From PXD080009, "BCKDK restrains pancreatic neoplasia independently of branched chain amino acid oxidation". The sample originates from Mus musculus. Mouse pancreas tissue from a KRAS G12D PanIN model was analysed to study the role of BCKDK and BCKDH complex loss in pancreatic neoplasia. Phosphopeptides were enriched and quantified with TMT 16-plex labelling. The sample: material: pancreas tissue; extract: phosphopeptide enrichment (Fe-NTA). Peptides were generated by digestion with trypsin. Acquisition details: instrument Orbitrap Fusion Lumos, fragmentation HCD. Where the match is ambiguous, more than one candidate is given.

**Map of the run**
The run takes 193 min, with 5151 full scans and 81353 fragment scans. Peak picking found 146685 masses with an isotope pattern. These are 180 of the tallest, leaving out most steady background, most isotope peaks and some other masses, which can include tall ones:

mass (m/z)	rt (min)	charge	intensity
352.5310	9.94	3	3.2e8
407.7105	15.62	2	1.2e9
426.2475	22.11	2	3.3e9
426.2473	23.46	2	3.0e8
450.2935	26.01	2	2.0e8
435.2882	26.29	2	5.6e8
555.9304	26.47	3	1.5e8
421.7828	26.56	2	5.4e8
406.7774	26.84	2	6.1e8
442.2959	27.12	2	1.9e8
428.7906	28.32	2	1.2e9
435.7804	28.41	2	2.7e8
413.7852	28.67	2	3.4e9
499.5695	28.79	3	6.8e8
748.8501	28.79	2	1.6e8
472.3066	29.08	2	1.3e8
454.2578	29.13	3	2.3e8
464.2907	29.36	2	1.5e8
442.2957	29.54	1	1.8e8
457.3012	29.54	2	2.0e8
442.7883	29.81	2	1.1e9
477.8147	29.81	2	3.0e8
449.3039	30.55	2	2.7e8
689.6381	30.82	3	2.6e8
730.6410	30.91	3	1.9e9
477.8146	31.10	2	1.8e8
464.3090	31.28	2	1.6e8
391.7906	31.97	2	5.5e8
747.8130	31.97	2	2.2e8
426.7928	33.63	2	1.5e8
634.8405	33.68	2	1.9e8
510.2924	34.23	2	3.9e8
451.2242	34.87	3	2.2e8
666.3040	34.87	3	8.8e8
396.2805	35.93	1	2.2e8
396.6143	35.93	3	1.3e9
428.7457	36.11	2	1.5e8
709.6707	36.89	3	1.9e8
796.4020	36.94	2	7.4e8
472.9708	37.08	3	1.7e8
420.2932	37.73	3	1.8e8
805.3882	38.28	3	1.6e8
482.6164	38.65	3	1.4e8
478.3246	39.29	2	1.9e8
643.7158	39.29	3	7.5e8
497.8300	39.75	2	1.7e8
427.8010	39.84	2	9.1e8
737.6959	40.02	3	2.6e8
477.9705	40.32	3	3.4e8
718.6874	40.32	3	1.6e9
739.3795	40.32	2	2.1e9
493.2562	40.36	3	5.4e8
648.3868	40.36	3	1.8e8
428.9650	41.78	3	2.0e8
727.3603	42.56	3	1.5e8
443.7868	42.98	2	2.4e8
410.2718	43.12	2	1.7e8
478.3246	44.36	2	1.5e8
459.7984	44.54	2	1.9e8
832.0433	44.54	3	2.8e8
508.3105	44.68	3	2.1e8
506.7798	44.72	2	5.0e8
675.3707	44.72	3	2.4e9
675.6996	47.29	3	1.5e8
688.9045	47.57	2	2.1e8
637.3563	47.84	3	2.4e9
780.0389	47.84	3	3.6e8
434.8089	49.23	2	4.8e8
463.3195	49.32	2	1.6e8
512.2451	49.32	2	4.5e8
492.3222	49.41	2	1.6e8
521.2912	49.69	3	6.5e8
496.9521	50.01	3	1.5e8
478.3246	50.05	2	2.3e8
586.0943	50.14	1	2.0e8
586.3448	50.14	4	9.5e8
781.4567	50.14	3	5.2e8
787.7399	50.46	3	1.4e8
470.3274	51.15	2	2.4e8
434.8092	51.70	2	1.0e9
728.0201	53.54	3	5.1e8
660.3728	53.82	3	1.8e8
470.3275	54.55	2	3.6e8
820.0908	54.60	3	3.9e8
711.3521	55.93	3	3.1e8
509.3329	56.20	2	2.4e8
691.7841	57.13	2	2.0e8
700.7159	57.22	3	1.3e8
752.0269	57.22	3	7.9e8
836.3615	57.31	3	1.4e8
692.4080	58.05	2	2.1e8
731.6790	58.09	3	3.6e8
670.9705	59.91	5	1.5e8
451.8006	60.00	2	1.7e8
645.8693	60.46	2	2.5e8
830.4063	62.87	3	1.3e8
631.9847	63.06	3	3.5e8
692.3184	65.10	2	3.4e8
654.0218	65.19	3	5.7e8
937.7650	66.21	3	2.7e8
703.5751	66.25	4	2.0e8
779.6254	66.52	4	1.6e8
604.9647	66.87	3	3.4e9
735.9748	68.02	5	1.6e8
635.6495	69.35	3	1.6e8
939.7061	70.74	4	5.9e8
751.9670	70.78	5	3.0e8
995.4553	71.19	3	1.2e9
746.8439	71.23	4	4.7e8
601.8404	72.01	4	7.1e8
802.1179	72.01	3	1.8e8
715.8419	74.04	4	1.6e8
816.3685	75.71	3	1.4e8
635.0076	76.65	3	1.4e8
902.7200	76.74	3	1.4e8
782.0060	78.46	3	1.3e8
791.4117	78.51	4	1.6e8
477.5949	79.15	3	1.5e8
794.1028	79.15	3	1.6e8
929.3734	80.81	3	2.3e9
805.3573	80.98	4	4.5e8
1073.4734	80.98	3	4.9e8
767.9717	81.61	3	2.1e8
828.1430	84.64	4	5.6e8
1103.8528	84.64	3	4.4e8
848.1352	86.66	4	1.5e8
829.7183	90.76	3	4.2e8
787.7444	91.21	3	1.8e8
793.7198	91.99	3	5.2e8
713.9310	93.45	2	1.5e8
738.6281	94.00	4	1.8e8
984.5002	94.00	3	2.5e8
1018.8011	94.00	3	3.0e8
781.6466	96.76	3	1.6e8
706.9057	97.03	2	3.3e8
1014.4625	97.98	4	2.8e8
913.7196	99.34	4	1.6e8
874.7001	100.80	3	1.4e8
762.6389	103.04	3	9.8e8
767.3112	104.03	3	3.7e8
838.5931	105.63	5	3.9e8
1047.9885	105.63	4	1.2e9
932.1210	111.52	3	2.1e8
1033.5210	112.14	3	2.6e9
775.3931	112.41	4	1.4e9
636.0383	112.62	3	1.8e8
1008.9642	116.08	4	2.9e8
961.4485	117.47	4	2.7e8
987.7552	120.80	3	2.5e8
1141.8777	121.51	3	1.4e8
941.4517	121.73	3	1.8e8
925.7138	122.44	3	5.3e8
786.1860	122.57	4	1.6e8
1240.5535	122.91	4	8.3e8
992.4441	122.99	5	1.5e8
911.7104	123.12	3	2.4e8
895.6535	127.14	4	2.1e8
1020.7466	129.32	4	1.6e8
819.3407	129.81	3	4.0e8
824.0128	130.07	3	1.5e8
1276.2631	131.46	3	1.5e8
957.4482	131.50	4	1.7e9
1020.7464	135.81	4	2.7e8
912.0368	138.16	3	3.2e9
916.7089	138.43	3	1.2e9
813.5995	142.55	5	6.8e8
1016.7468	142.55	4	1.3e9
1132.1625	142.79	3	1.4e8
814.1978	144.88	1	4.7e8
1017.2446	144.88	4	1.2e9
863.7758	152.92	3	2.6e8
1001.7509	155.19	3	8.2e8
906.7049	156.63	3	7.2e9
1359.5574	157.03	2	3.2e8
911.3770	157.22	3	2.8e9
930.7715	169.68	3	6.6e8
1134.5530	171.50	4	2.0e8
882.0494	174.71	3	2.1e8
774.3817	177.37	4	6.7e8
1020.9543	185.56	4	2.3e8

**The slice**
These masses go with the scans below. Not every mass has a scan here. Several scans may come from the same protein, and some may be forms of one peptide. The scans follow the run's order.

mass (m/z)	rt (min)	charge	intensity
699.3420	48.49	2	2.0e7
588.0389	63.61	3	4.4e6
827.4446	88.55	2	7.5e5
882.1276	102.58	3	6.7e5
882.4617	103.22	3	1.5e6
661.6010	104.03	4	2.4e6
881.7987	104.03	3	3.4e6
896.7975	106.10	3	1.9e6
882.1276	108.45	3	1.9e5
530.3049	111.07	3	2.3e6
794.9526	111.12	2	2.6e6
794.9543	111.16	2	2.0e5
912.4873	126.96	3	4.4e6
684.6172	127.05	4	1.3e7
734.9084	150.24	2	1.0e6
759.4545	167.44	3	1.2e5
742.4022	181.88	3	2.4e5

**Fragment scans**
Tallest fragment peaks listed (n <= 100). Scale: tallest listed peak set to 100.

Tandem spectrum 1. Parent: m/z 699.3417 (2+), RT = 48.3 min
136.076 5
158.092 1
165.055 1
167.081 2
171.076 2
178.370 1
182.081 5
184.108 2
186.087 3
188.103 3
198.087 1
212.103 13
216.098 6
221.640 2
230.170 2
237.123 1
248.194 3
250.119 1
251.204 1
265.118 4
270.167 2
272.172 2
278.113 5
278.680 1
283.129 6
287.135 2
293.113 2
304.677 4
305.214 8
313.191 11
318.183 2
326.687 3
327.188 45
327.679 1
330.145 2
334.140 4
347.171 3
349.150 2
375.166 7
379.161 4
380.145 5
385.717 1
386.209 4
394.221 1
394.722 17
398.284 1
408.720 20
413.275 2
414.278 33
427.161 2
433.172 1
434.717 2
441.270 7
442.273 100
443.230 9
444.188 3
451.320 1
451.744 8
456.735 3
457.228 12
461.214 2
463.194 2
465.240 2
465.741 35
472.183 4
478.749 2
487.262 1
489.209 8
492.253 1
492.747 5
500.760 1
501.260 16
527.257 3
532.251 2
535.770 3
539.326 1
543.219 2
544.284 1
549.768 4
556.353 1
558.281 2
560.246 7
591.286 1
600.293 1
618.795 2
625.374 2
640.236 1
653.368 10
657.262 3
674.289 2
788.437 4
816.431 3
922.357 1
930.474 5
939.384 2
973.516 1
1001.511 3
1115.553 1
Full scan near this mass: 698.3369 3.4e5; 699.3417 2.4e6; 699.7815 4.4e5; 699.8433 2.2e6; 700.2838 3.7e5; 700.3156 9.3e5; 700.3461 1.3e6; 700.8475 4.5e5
Annotated peaks: 442.273 b1; 465.741 b5(2+); 414.278 a1; 408.720 b4(2+); 501.260 b6(2+); 212.103 int PN; 457.228 b5-NH3(2+); 653.368 b3; 305.214 intact tag; 489.209 int PNYN; 560.246 int PNYNA; 375.166 int PNY; 283.129 y2; 216.098 int NT; 136.076 Imm-Y; 930.474 b5; 182.081 y1; 380.145 y3-NH3; 278.113 int NY; 492.747 b6-NH3(2+); 265.118 y2-H2O; 379.161 y3-H2O; 788.437 a4; 549.768 b7-NH3(2+); 186.087 int NA; 816.431 b4; 188.103 int NT-CO; 1001.511 b6; 456.735 b5-H2O(2+); 558.281 b7(2+); 184.108 int PN-CO; 674.289 int PNYNAN; 939.384 y8-NH3; 625.374 a3; 463.194 int NYNA; 349.150 int YNA; 287.135 int ANT; 539.326 b2; 250.119 int NY-CO; 1115.553 b7; 492.253 b6-H2O(2+); 198.087 int NT-H2O; 973.516 a6; 158.092 int NA-CO; 600.293 b8-NH3(2+)
Likeliest peptide: (tmtpro)-HPNYNANTY, very high, 99%
From: trypsin (Prss3b, Q9CPN9)

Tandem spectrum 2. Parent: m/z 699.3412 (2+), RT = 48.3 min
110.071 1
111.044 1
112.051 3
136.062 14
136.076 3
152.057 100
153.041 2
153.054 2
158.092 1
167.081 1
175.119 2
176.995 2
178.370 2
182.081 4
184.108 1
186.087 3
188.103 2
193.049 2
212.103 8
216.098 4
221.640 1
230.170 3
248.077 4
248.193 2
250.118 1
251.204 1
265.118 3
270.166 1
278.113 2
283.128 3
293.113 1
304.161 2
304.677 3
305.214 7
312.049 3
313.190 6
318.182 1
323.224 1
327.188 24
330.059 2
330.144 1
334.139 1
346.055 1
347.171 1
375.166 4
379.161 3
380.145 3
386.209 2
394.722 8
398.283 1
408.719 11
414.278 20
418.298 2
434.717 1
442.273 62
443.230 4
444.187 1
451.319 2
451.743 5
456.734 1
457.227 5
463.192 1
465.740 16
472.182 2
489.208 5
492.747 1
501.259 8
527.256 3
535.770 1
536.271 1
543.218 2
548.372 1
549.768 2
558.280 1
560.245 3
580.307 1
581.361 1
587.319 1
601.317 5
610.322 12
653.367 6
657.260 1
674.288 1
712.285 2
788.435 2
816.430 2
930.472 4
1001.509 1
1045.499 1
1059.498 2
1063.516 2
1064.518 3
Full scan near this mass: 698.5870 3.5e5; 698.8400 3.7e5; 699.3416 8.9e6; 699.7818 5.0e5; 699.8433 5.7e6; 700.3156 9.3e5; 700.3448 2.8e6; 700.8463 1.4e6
Same precursor as scan 1 and at about the same time. Recurring here: scan 1's b4(2+), b5, b5(2+), b6, b6(2+), b7(2+), y1 and y2.
Annotated peaks: 442.273 b1; 414.278 a1; 465.740 b5(2+); 408.719 b4(2+); 501.259 b6(2+); 305.214 intact tag; 653.367 b3; 457.227 b5-NH3(2+); 489.208 int PNYN; 375.166 int PNY; 930.472 b5; 182.081 y1; 283.128 y2; 136.076 Imm-Y; 560.245 int PNYNA; 379.161 y3-H2O; 380.145 y3-NH3; 265.118 y2-H2O; 788.435 a4; 816.430 b4; 549.768 b7-NH3(2+); 492.747 b6-NH3(2+); 558.280 b7(2+); 110.071 Imm-H; 1001.509 b6; 674.288 int PNYNAN; 456.734 b5-H2O(2+); 463.192 int NYNA
Likeliest peptide: (tmtpro)-HPNYNANTY, very high, 99%
From: trypsin (Prss3b, Q9CPN9)

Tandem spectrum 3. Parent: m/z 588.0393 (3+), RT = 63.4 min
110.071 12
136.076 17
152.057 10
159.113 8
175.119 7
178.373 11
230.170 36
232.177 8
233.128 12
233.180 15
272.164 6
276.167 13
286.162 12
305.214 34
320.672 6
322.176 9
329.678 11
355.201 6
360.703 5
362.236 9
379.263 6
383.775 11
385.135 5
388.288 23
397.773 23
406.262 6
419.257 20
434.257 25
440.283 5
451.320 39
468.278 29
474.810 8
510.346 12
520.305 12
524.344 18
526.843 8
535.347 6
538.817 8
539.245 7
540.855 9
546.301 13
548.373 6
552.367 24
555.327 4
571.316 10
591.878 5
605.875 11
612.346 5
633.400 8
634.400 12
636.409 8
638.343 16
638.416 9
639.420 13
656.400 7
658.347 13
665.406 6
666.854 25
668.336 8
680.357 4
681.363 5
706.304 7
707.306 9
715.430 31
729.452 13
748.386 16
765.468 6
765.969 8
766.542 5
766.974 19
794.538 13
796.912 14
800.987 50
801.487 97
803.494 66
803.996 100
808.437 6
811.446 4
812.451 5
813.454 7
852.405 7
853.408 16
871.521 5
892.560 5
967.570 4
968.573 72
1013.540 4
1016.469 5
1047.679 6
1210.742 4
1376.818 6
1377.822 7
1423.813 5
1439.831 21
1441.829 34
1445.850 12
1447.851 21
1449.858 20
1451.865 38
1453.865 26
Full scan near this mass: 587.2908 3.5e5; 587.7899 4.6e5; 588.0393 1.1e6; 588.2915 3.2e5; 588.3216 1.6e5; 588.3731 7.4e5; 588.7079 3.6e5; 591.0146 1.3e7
Annotated peaks: 968.573 y6; 451.320 y1; 305.214 intact tag; 715.430 y3; 552.367 y2; 397.773 b2(2+); 524.344 b5(2+); 136.076 Imm-Y; 794.538 b2; 605.875 b6(2+); 362.236 b1; 474.810 b4(2+); 656.400 b7(2+); 1047.679 b5; 871.521 y5; 766.542 a2; 1210.742 b6
Likeliest peptide: (tmtpro)-GK(tmtpro)PGVYTK(tmtpro), very high, 99%
From: trypsin (Prss3b, Q9CPN9)

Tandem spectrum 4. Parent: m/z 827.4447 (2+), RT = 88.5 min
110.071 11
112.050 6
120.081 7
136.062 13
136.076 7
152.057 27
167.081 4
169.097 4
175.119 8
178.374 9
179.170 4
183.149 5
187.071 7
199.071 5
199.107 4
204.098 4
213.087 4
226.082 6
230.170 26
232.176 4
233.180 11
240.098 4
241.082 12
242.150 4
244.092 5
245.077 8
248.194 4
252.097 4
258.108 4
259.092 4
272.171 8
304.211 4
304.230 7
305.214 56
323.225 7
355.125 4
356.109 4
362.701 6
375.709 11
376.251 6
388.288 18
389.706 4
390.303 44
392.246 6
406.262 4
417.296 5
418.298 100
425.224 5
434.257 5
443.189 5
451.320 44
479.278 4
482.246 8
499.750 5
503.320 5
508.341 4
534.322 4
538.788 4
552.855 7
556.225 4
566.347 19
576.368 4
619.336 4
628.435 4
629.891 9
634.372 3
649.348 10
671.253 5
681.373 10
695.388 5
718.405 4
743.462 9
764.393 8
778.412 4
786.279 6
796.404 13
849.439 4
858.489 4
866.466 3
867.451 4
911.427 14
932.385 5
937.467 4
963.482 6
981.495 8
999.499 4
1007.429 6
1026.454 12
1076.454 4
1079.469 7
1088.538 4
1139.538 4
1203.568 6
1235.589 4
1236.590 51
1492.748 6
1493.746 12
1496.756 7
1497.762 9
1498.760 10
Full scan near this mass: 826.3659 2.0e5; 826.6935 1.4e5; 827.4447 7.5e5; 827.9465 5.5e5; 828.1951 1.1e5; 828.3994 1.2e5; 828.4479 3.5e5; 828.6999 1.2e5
Annotated peaks: 418.298 b1; 305.214 intact tag; 1236.590 y8; 390.303 a1; 451.320 y1; 566.347 y2; 911.427 y5; 796.404 y4; 1026.454 y6; 681.373 y3; 743.462 b4; 1203.568 b8; 671.253 int PLDDDD; 628.435 b3; 1088.538 b7; 858.489 b5; 1139.538 y7; 556.225 int PLDDD
Likeliest peptide: (tmtpro)-LPLDDDDDK(tmtpro), very high, 99%
From: trypsin (Prss3b, Q9CPN9)

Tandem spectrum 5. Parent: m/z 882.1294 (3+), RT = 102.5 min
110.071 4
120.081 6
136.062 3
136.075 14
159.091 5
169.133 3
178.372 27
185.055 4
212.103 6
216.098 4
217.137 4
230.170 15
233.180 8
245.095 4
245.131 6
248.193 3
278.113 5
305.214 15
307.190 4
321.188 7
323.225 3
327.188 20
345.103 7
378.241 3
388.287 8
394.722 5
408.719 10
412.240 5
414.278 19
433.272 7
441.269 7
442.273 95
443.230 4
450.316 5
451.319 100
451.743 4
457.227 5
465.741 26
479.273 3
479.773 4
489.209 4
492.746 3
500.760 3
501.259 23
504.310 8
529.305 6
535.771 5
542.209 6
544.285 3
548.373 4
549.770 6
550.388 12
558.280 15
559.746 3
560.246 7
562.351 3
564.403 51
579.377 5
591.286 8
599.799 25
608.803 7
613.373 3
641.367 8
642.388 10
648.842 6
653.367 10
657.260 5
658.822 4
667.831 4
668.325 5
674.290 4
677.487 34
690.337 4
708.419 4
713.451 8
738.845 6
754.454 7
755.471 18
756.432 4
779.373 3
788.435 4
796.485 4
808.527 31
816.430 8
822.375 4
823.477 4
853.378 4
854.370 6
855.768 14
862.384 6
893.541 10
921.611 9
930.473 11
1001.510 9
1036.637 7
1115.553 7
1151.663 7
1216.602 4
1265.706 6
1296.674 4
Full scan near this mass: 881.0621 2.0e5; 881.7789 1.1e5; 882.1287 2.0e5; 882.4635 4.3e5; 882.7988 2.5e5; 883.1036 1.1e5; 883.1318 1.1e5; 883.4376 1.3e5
Relative to scan 1, this peptide measures about 1246.70 Da heavier. Recurring here: scan 1's b4, b4(2+), b5, b5(2+), b6, b6(2+), b7 and b7(2+).
Annotated peaks: 451.319 y1; 442.273 b1; 564.403 y2; 677.487 y3; 808.527 y4; 465.741 b5(2+); 599.799 b8-H2O(2+); 501.259 b6(2+); 327.188 b3(2+); 414.278 a1; 558.280 b7(2+); 305.214 intact tag; 136.075 Imm-Y; 930.473 b5; 408.719 b4(2+); 653.367 b3; 1001.510 b6; 921.611 y5; 816.430 b4; 608.803 b8(2+); 1036.637 y6; 560.246 int PNYNA; 1115.553 b7; 1151.663 y7; 345.103 int NN(deam)D; 245.131 int IM; 549.770 b7-NH3(2+); 1265.706 y8; 862.384 b12(2+); 738.845 b10-NH3(2+); 212.103 int PN; 278.113 int NY; 457.227 b5-NH3(2+); 217.137 int IM-CO; 110.071 Imm-H; 216.098 int NT; 853.378 b12-H2O(2+); 788.435 a4; 1216.602 b8; 489.209 int PNYN; 690.337 b9(2+); 674.290 int PNYNAN; 492.746 b6-NH3(2+)
Likeliest peptide: (tmtpro)-HPNYNANTYNN(deam)DIMLIK(tmtpro), high, 95%
From: trypsin (Prss3b, Q9CPN9)

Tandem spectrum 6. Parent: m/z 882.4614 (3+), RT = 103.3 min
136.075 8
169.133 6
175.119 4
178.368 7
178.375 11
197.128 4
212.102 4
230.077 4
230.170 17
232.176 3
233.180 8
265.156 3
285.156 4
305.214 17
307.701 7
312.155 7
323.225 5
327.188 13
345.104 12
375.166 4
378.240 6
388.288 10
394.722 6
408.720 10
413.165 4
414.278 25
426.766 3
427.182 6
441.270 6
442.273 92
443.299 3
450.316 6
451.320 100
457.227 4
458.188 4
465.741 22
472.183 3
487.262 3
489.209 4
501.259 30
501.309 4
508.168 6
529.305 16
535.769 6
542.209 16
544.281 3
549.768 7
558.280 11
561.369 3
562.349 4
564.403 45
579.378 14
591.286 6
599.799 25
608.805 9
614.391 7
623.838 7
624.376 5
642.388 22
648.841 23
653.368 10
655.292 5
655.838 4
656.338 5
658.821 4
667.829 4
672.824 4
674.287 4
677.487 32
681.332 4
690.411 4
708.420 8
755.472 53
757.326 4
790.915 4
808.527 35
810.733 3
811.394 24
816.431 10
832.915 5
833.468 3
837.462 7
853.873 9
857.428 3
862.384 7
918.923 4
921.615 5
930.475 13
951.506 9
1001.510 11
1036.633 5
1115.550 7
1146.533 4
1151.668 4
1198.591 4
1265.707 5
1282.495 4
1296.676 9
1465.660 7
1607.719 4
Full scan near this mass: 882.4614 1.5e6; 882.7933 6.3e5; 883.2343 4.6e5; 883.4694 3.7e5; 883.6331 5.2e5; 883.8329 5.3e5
Annotated peaks: 451.320 y1; 442.273 b1; 564.403 y2; 808.527 y4; 677.487 y3; 501.259 b6(2+); 414.278 a1; 599.799 b8-H2O(2+); 465.741 b5(2+); 305.214 intact tag; 327.188 b3(2+); 930.475 b5; 345.104 int NN(deam)D; 558.280 b7(2+); 1001.510 b6; 408.720 b4(2+); 816.431 b4; 653.368 b3; 608.805 b8(2+); 853.873 b12-NH3(2+); 136.075 Imm-Y; 1115.550 b7; 862.384 b12(2+); 549.768 b7-NH3(2+); 508.168 int YNN(deam)D; 921.615 y5; 1265.707 y8; 1036.633 y6; 230.077 int NN(deam); 457.227 b5-NH3(2+); 375.166 int PNY; 1198.591 b8-H2O; 458.188 int NN(deam)DI; 674.287 int PNYNAN; 681.332 b9-H2O(2+); 918.923 b13(2+); 1151.668 y7; 489.209 int PNYN; 212.102 int PN
Likeliest peptide: (tmtpro)-HPNYNANTYNN(deam)DIMLIK(tmtpro) as its M+1 isotope, high, 85%; else (tmtpro)-HPNYNANTYN(deam)NDIMLIK(tmtpro) as its M+1 isotope, very low, 5%
From: trypsin (Prss3b, Q9CPN9)

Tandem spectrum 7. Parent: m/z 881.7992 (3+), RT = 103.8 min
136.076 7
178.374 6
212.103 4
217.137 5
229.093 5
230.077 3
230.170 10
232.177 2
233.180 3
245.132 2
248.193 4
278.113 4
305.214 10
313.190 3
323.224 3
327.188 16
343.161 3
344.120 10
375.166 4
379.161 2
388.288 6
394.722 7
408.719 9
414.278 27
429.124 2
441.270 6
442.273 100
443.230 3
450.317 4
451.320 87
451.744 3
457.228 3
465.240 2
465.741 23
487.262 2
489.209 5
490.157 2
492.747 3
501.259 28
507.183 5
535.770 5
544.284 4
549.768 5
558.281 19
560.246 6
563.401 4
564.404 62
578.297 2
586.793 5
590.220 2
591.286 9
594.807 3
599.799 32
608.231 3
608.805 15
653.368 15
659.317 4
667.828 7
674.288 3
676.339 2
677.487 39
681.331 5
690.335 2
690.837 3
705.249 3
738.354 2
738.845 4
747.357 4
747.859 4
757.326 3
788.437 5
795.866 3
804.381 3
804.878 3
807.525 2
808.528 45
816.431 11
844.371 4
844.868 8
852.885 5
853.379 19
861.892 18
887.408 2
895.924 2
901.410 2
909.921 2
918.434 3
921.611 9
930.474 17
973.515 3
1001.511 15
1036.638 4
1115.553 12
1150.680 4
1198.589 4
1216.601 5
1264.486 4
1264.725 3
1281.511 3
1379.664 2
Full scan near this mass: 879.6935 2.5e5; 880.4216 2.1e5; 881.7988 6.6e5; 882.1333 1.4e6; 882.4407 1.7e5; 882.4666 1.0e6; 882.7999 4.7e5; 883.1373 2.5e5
Against scan 5, this peptide measures about 0.99 Da lighter. Recurring here: that scan's b8(2+), b9(2+), y1, y2, y3, y4, y5 and y6. Shifted by that mass, divided by the ion's charge: that scan's b12(2+) to 861.892, y7 to 1150.680, y8 to 1264.725.
Annotated peaks: 442.273 b1; 451.320 y1; 564.404 y2; 808.528 y4; 677.487 y3; 599.799 b8-H2O(2+); 501.259 b6(2+); 414.278 a1; 465.741 b5(2+); 853.379 b12-NH3(2+); 558.281 b7(2+); 861.892 b12(2+); 930.474 b5; 327.188 b3(2+); 608.805 b8(2+); 1001.511 b6; 653.368 b3; 1115.553 b7; 816.431 b4; 344.120 int NND; 305.214 intact tag; 921.611 y5; 408.719 b4(2+); 136.076 Imm-Y; 560.246 int PNYNA; 788.437 a4; 1216.601 b8; 489.209 int PNYN; 229.093 int NN; 217.137 int IM-CO; 852.885 b12-H2O(2+); 549.768 b7-NH3(2+); 681.331 b9-H2O(2+); 507.183 int YNND; 747.859 b10(2+) iso1; 747.357 b10(2+); 1036.638 y6; 212.103 int PN; 278.113 int NY; 1198.589 b8-H2O; 375.166 int PNY; 738.845 b10-NH3(2+); 1150.680 y7; 343.161 int NDI; 230.077 int ND; 973.515 a6; 795.866 b11-NH3(2+); 457.228 b5-NH3(2+); 1264.725 y8; 674.288 int PNYNAN; 804.878 b11(2+) iso1; 918.434 b13(2+); 492.747 b6-NH3(2+); 690.837 b9(2+) iso1; 804.381 b11(2+); 245.132 int IM; 738.354 b10-H2O(2+); 690.335 b9(2+); 1379.664 b9; 379.161 int NTY; 909.921 b13-NH3(2+)
Likeliest peptide: (tmtpro)-HPNYNANTYNNDIMLIK(tmtpro), very high, 99%
From: trypsin (Prss3b, Q9CPN9)

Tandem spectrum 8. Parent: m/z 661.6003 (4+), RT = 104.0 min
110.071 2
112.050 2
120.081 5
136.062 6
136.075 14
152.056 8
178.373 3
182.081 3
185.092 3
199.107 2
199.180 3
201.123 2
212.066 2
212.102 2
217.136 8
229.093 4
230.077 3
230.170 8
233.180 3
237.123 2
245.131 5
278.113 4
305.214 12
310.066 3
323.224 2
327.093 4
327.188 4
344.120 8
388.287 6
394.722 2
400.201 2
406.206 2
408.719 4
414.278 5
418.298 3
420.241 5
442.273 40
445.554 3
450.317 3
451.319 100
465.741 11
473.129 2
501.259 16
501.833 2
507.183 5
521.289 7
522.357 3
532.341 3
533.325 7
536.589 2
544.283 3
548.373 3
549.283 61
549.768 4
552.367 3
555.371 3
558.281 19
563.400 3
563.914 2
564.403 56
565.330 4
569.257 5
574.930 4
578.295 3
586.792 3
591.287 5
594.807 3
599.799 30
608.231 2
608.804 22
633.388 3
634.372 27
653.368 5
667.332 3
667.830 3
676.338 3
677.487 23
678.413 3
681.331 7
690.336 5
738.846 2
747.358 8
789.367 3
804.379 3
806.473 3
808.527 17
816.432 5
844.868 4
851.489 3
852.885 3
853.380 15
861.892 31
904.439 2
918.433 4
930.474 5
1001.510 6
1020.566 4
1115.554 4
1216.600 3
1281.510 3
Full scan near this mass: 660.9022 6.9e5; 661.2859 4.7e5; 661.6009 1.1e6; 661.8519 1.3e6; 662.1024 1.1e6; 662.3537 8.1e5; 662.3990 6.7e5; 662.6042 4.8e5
Same neutral mass as scan 7, at another charge and at about the same time. The peaks in common include scan 7's b10(2+), b11(2+), b12(2+), b13(2+), y1, y2, y3 and y4.
Annotated peaks: 451.319 y1; 564.403 y2; 442.273 b1; 861.892 b12(2+); 599.799 b8-H2O(2+); 677.487 y3; 608.804 b8(2+); 558.281 b7(2+); 808.527 y4; 501.259 b6(2+); 853.380 b12-NH3(2+); 136.075 Imm-Y; 305.214 intact tag; 465.741 b5(2+); 344.120 int NND; 747.358 b10(2+); 217.136 int IM-CO; 681.331 b9-H2O(2+); 1001.510 b6; 414.278 a1; 816.432 b4; 930.474 b5; 653.368 b3; 690.336 b9(2+); 245.131 int IM; 507.183 int YNND; 1115.554 b7; 229.093 int NN; 327.188 b3(2+); 549.768 b7-NH3(2+); 408.719 b4(2+); 278.113 int NY; 918.433 b13(2+); 804.379 b11(2+); 230.077 int ND; 1216.600 b8; 852.885 b12-H2O(2+); 110.071 Imm-H; 212.102 int PN; 400.201 b4-NH3(2+); 738.846 b10-NH3(2+)
Likeliest peptide: (tmtpro)-HPNYNANTYNNDIMLIK(tmtpro), very high, 99%
From: trypsin (Prss3b, Q9CPN9)

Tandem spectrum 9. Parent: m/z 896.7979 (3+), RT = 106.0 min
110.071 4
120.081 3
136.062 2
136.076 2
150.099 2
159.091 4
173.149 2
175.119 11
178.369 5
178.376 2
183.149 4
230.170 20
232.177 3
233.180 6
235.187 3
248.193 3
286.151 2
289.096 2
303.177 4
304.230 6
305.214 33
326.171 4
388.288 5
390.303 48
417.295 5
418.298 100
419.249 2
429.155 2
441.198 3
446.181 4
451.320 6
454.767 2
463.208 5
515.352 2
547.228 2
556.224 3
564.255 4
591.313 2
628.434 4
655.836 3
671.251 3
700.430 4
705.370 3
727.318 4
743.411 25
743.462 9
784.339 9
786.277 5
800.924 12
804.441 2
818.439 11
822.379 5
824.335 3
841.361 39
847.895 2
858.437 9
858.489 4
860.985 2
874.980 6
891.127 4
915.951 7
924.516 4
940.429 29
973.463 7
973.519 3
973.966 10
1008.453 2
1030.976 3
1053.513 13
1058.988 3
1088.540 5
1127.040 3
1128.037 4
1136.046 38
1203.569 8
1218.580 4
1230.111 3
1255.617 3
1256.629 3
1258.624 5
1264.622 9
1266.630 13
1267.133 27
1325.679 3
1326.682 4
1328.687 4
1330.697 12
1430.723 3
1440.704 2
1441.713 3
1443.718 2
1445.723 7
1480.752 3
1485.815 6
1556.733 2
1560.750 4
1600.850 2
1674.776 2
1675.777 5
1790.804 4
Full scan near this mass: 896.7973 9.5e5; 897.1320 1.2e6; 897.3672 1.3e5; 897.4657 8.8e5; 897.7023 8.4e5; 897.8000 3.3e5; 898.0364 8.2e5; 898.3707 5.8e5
Relative to scan 4, the neutral mass is about 1034.50 Da heavier. Recurring here: that scan's b1, b3, b4, b5, b7 and b8. Shifted by that mass: that scan's y1 to 1485.815 (y10 here), y2 to 1600.850 (y11 here).
Annotated peaks: 418.298 b1; 390.303 a1; 841.361 y7; 1136.046 y17(2+); 305.214 intact tag; 940.429 y8; 743.411 y10(2+); 1053.513 y9; 800.924 y11(2+); 818.439 b9(2+); 175.119 y1; 973.966 y14(2+) iso1; 743.462 b4; 858.437 y12(2+); 784.339 y6; 1203.569 b8; 915.951 y13(2+); 973.463 y14(2+); 874.980 b10(2+); 1485.815 y10; 1088.540 b7; 463.208 y3; 727.318 y5; 564.255 y4; 446.181 y3-NH3; 858.489 b5; 326.171 int PLD; 628.434 b3; 924.516 b11(2+); 303.177 y2; 891.127 prec-NH3(3+); 1127.040 y17-H2O(2+); 671.251 int PLDDDD; 556.224 int PLDDD; 973.519 b6; 441.198 int PLDD; 824.335 y7-NH3; 1030.976 y15(2+); 286.151 y2-NH3; 1600.850 y11; 515.352 b2; 547.228 y4-NH3; 136.076 Imm-Y; 289.096 int C(cam)Q
Likeliest peptide: (tmtpro)-LPLDDDDDK(tmtpro)IVGGYTC(cam)QR, very high, 99%
From: trypsin (Prss3b, Q9CPN9)

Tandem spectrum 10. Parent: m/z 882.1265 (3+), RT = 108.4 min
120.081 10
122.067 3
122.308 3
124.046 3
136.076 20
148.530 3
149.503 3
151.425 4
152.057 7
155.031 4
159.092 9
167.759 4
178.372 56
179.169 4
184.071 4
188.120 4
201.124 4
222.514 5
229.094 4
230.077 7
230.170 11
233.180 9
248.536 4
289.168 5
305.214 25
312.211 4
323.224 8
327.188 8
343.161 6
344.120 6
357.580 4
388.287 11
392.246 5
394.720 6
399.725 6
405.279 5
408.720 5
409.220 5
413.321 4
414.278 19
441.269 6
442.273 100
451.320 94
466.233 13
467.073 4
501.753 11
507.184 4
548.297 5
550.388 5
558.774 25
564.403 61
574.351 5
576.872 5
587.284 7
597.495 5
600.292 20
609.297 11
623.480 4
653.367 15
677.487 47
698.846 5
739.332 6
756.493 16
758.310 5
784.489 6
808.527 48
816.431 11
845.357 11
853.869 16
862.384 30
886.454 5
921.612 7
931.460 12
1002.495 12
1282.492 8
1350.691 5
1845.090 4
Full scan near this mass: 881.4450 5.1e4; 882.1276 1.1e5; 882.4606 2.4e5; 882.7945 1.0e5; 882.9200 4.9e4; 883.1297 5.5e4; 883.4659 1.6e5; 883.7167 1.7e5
Same precursor as scan 5, but 6 min later. A modification may sit on another residue here, which would move the fragments between the two sites. Shared peaks include scan 5's b4, b4(2+), b12(2+), y1, y2, y3, y4 and y5.
Annotated peaks: 442.273 b1; 451.320 y1; 564.403 y2; 808.527 y4; 677.487 y3; 862.384 b12(2+); 558.774 b7(2+); 305.214 intact tag; 136.076 Imm-Y; 600.292 b8-H2O(2+); 414.278 a1; 853.869 b12-NH3(2+); 653.367 b3; 466.233 b5(2+); 931.460 b5; 1002.495 b6; 501.753 b6(2+); 609.297 b8(2+); 816.431 b4; 327.188 b3(2+); 230.077 int ND; 921.612 y5; 343.161 int NDI; 739.332 b10-NH3(2+); 344.120 int NND; 409.220 b4(2+) iso1; 408.720 b4(2+); 507.184 int YNND; 229.094 int NN
Likeliest peptide: (tmtpro)-HPNYN(deam)ANTYNNDIMLIK(tmtpro), very high, 99%
From: trypsin (Prss3b, Q9CPN9)

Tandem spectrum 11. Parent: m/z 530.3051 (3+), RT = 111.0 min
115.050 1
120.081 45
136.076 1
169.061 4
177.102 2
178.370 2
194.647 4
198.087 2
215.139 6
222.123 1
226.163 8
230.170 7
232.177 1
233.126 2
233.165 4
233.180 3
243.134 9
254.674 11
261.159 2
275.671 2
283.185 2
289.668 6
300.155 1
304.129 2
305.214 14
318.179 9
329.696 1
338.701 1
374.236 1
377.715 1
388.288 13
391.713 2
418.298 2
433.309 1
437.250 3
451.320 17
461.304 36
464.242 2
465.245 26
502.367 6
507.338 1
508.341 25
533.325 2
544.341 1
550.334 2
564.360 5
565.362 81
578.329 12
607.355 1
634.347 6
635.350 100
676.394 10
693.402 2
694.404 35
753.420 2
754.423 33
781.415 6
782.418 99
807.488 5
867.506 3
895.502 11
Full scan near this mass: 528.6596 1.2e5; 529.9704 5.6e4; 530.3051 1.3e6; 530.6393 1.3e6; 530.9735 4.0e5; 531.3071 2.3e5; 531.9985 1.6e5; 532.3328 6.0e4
Annotated peaks: 635.350 b3; 782.418 b4; 565.362 y3; 120.081 Imm-F; 694.404 y4; 754.423 a4; 465.245 b1; 508.341 y2; 451.320 y1; 305.214 intact tag; 578.329 b2; 254.674 y2(2+); 895.502 b5; 676.394 y4-H2O; 243.134 int LE; 318.179 int LGF; 226.163 y1(2+); 215.139 int LE-CO; 807.488 y5; 233.165 int FL-CO; 437.250 a1; 867.506 a5; 550.334 a2; 283.185 y3(2+); 261.159 int FL; 433.309 y1-H2O; 607.355 a3; 115.050 int GG; 338.701 y4-H2O(2+); 300.155 int LEG
Likeliest peptide: (tmtpro)-C(cam)LGFLEGGK(tmtpro), very high, 99%
From: trypsin (Prss3b, Q9CPN9)

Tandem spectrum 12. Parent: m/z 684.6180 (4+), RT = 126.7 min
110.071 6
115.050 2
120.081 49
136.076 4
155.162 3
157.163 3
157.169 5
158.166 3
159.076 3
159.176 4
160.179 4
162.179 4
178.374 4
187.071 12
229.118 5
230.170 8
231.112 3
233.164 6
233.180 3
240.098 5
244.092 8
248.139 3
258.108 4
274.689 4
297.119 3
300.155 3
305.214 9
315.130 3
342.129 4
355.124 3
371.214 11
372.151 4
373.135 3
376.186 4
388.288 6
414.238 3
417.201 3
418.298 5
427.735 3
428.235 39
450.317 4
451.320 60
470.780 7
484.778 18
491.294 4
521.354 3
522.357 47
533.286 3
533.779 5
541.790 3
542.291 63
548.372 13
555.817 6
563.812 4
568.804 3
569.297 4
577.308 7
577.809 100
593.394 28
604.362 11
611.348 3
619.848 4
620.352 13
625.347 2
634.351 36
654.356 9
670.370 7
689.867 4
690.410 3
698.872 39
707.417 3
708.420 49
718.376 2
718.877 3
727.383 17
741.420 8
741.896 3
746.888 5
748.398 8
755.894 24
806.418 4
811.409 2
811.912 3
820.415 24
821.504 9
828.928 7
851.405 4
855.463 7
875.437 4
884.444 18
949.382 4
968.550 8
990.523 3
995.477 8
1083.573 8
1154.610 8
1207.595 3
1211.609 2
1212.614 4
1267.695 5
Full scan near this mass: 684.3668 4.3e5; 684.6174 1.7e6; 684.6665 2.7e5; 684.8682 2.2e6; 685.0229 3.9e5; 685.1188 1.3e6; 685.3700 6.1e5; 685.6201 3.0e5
Annotated peaks: 577.809 b8(2+); 542.291 b7(2+); 451.320 y1; 708.420 y4; 120.081 Imm-F; 522.357 y2; 428.235 b5(2+); 698.872 b10(2+); 634.351 b9(2+); 593.394 y3; 755.894 b12(2+); 820.415 b13(2+); 484.778 b6(2+); 884.444 b14(2+); 727.383 b11(2+); 187.071 int GE; 371.214 b4(2+); 604.362 b3; 305.214 intact tag; 821.504 y5; 741.420 b4; 1083.573 b7; 244.092 int EGG; 1154.610 b8; 968.550 b6; 855.463 b5; 110.071 Imm-H; 240.098 int EQ-H2O; 533.779 b7-NH3(2+); 229.118 int ID; 746.888 b12-H2O(2+); 1267.695 b9; 418.298 b1; 569.297 b8-NH3(2+); 258.108 int EQ; 372.151 int GGEQ; 689.867 b10-H2O(2+); 376.186 int FID; 875.437 b14-H2O(2+); 300.155 int IDA; 159.076 int GE-CO; 533.286 b7-H2O(2+); 568.804 b8-H2O(2+); 718.877 b11-NH3(2+); 373.135 int EGGE; 811.912 b13-H2O(2+) iso1; 690.410 y4-H2O; 315.130 int GEQ; 297.119 int GEQ-H2O; 811.409 b13-H2O(2+); 625.347 b9-H2O(2+); 718.376 b11-H2O(2+); 115.050 int GG
Likeliest peptide: (tmtpro)-LGEHNIDALEGGEQFIDAAK(tmtpro), very high, 99%
From: trypsin (Prss3b, Q9CPN9)

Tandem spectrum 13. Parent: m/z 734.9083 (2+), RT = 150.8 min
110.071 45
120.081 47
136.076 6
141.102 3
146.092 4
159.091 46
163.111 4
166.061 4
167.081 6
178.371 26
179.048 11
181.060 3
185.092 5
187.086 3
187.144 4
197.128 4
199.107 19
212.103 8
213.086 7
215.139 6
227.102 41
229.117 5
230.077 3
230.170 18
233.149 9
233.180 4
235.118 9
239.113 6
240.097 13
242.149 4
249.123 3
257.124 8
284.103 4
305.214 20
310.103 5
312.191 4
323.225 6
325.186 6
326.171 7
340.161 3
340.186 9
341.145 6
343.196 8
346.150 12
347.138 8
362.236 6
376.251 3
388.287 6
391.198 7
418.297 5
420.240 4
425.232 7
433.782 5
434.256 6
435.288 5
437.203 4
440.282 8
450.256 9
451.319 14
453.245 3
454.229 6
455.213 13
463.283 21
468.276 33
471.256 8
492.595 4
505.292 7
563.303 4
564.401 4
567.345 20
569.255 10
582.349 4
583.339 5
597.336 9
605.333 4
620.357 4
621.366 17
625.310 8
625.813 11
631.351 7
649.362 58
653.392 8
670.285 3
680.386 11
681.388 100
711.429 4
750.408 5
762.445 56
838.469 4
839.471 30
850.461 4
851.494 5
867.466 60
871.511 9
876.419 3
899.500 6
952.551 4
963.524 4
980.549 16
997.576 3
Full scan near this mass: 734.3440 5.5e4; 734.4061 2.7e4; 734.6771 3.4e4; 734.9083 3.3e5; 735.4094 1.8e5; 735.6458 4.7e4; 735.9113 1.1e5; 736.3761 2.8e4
Annotated peaks: 681.388 b3; 867.466 b4; 159.091 Imm-W; 468.276 b1; 839.471 a4; 305.214 intact tag; 567.345 b2; 980.549 b5; 233.149 y2; 343.196 y3-H2O; 471.256 y4-H2O; 653.392 a3; 440.282 a1; 215.139 y2-H2O; 136.076 Imm-Y; 963.524 b5-NH3; 952.551 a5
Likeliest peptide: (tmtpro)-YVNWIQQTI, very high, 98%
From: trypsin (Prss3b, Q9CPN9)

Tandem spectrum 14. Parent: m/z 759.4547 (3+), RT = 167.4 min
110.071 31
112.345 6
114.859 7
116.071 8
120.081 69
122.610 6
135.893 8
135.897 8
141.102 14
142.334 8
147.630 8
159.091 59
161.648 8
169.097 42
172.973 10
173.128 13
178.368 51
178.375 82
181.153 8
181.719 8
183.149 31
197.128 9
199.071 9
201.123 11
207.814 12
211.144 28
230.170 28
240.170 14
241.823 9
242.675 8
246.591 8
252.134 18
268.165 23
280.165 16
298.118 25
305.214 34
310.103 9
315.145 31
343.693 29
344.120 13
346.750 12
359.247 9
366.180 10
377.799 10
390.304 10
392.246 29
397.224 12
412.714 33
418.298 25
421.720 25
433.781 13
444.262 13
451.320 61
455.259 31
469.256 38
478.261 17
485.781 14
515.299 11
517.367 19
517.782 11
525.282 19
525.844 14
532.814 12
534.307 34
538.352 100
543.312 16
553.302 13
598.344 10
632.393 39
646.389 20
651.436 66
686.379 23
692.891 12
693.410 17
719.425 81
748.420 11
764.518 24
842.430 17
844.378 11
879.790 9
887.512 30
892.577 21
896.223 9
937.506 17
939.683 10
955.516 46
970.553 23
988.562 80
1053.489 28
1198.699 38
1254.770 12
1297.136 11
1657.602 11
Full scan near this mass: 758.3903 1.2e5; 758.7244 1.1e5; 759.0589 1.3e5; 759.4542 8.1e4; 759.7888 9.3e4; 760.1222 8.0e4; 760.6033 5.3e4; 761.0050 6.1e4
Annotated peaks: 538.352 y2; 719.425 b4; 988.562 b7; 651.436 y3; 451.320 y1; 159.091 Imm-W; 632.393 b3; 1198.699 b9; 305.214 intact tag; 887.512 b6; 418.298 b1; 764.518 y4; 970.553 b7-H2O; 892.577 y5; 525.282 int PIWQ; 517.367 b2; 397.224 int PIW; 390.304 a1
Likeliest peptide: (tmtpro)-LVDSPATPIWQLISK(tmtpro), very high, 99%
From: Ubiquitin-like protein 4A (Ubl4a, P21126)

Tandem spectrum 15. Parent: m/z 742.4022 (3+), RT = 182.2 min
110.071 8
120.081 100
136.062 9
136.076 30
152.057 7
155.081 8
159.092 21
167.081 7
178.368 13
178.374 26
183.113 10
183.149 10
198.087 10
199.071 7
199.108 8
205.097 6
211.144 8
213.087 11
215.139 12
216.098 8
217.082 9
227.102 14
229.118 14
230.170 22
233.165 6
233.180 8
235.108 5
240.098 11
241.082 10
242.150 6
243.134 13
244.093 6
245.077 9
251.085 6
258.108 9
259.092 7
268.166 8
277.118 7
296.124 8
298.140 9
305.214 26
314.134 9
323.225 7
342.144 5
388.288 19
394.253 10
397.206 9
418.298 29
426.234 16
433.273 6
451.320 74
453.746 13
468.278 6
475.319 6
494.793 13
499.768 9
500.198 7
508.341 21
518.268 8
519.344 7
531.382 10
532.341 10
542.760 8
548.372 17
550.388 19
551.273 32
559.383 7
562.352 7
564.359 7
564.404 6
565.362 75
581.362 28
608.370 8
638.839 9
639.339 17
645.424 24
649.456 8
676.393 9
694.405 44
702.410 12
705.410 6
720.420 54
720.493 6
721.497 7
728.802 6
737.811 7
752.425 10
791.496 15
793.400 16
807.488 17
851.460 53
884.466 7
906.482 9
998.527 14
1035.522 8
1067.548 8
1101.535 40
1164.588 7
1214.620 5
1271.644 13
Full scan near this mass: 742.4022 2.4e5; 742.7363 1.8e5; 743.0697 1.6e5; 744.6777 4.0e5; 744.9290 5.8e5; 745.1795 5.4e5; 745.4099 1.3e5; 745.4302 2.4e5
Compared with scan 11, the neutral mass is about 636.29 Da heavier. Recurring here: that scan's y1, y2, y3, y4 and y5. Shifted by that mass: that scan's b1 to 1101.535 (b7 here), b2 to 1214.620 (b8 here), b3 to 1271.644 (b9 here).
Annotated peaks: 120.081 Imm-F; 565.362 y3; 451.320 y1; 720.420 b4; 851.460 b5; 694.405 y4; 1101.535 b7; 418.298 b1; 305.214 intact tag; 508.341 y2; 807.488 y5; 998.527 b6; 1271.644 b9; 702.410 b4-H2O; 676.393 y4-H2O; 519.344 b2; 244.093 int EGG; 1214.620 b8
Likeliest peptide: (tmtpro)-ITSNMFCLGFLEGGK(tmtpro), very high, 99%
From: trypsin (Prss3b, Q9CPN9)

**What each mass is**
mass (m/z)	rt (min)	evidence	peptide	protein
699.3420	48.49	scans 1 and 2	(tmtpro)-HPNYNANTY	Prss3b
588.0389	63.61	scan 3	(tmtpro)-GK(tmtpro)PGVYTK(tmtpro)	Prss3b
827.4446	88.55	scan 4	(tmtpro)-LPLDDDDDK(tmtpro)	Prss3b
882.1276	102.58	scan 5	(tmtpro)-HPNYNANTYNN(deam)DIMLIK(tmtpro)	Prss3b
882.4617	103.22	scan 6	(tmtpro)-HPNYNANTYNN(deam)DIMLIK(tmtpro) as its M+1 isotope	Prss3b
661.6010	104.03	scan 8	(tmtpro)-HPNYNANTYNNDIMLIK(tmtpro)	Prss3b
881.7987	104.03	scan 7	(tmtpro)-HPNYNANTYNNDIMLIK(tmtpro)	Prss3b
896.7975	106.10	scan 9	(tmtpro)-LPLDDDDDK(tmtpro)IVGGYTC(cam)QR	Prss3b
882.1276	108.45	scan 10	(tmtpro)-HPNYN(deam)ANTYNNDIMLIK(tmtpro)	Prss3b
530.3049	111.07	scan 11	(tmtpro)-C(cam)LGFLEGGK(tmtpro)	Prss3b
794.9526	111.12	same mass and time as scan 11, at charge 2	(tmtpro)-C(cam)LGFLEGGK(tmtpro)	Prss3b
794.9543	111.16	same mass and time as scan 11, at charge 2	(tmtpro)-C(cam)LGFLEGGK(tmtpro)	Prss3b
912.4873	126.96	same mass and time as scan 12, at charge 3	(tmtpro)-LGEHNIDALEGGEQFIDAAK(tmtpro)	Prss3b
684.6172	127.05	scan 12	(tmtpro)-LGEHNIDALEGGEQFIDAAK(tmtpro)	Prss3b
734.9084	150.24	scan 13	(tmtpro)-YVNWIQQTI	Prss3b
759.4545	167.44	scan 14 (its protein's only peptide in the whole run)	(tmtpro)-LVDSPATPIWQLISK(tmtpro)	Ubl4a (rests on one peptide)
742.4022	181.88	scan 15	(tmtpro)-ITSNMFCLGFLEGGK(tmtpro)	Prss3b

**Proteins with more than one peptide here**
- Scans 1, 2, 3, 4, 5, 6, 7, 8, 9, 10, 11, 12, 13 and 15: 9 peptides of trypsin (Prss3b, Q9CPN9). These scans cover residues 16-33, 74-93, 97-113, 180-194, 225-232 and 236-244 of its 247 residues.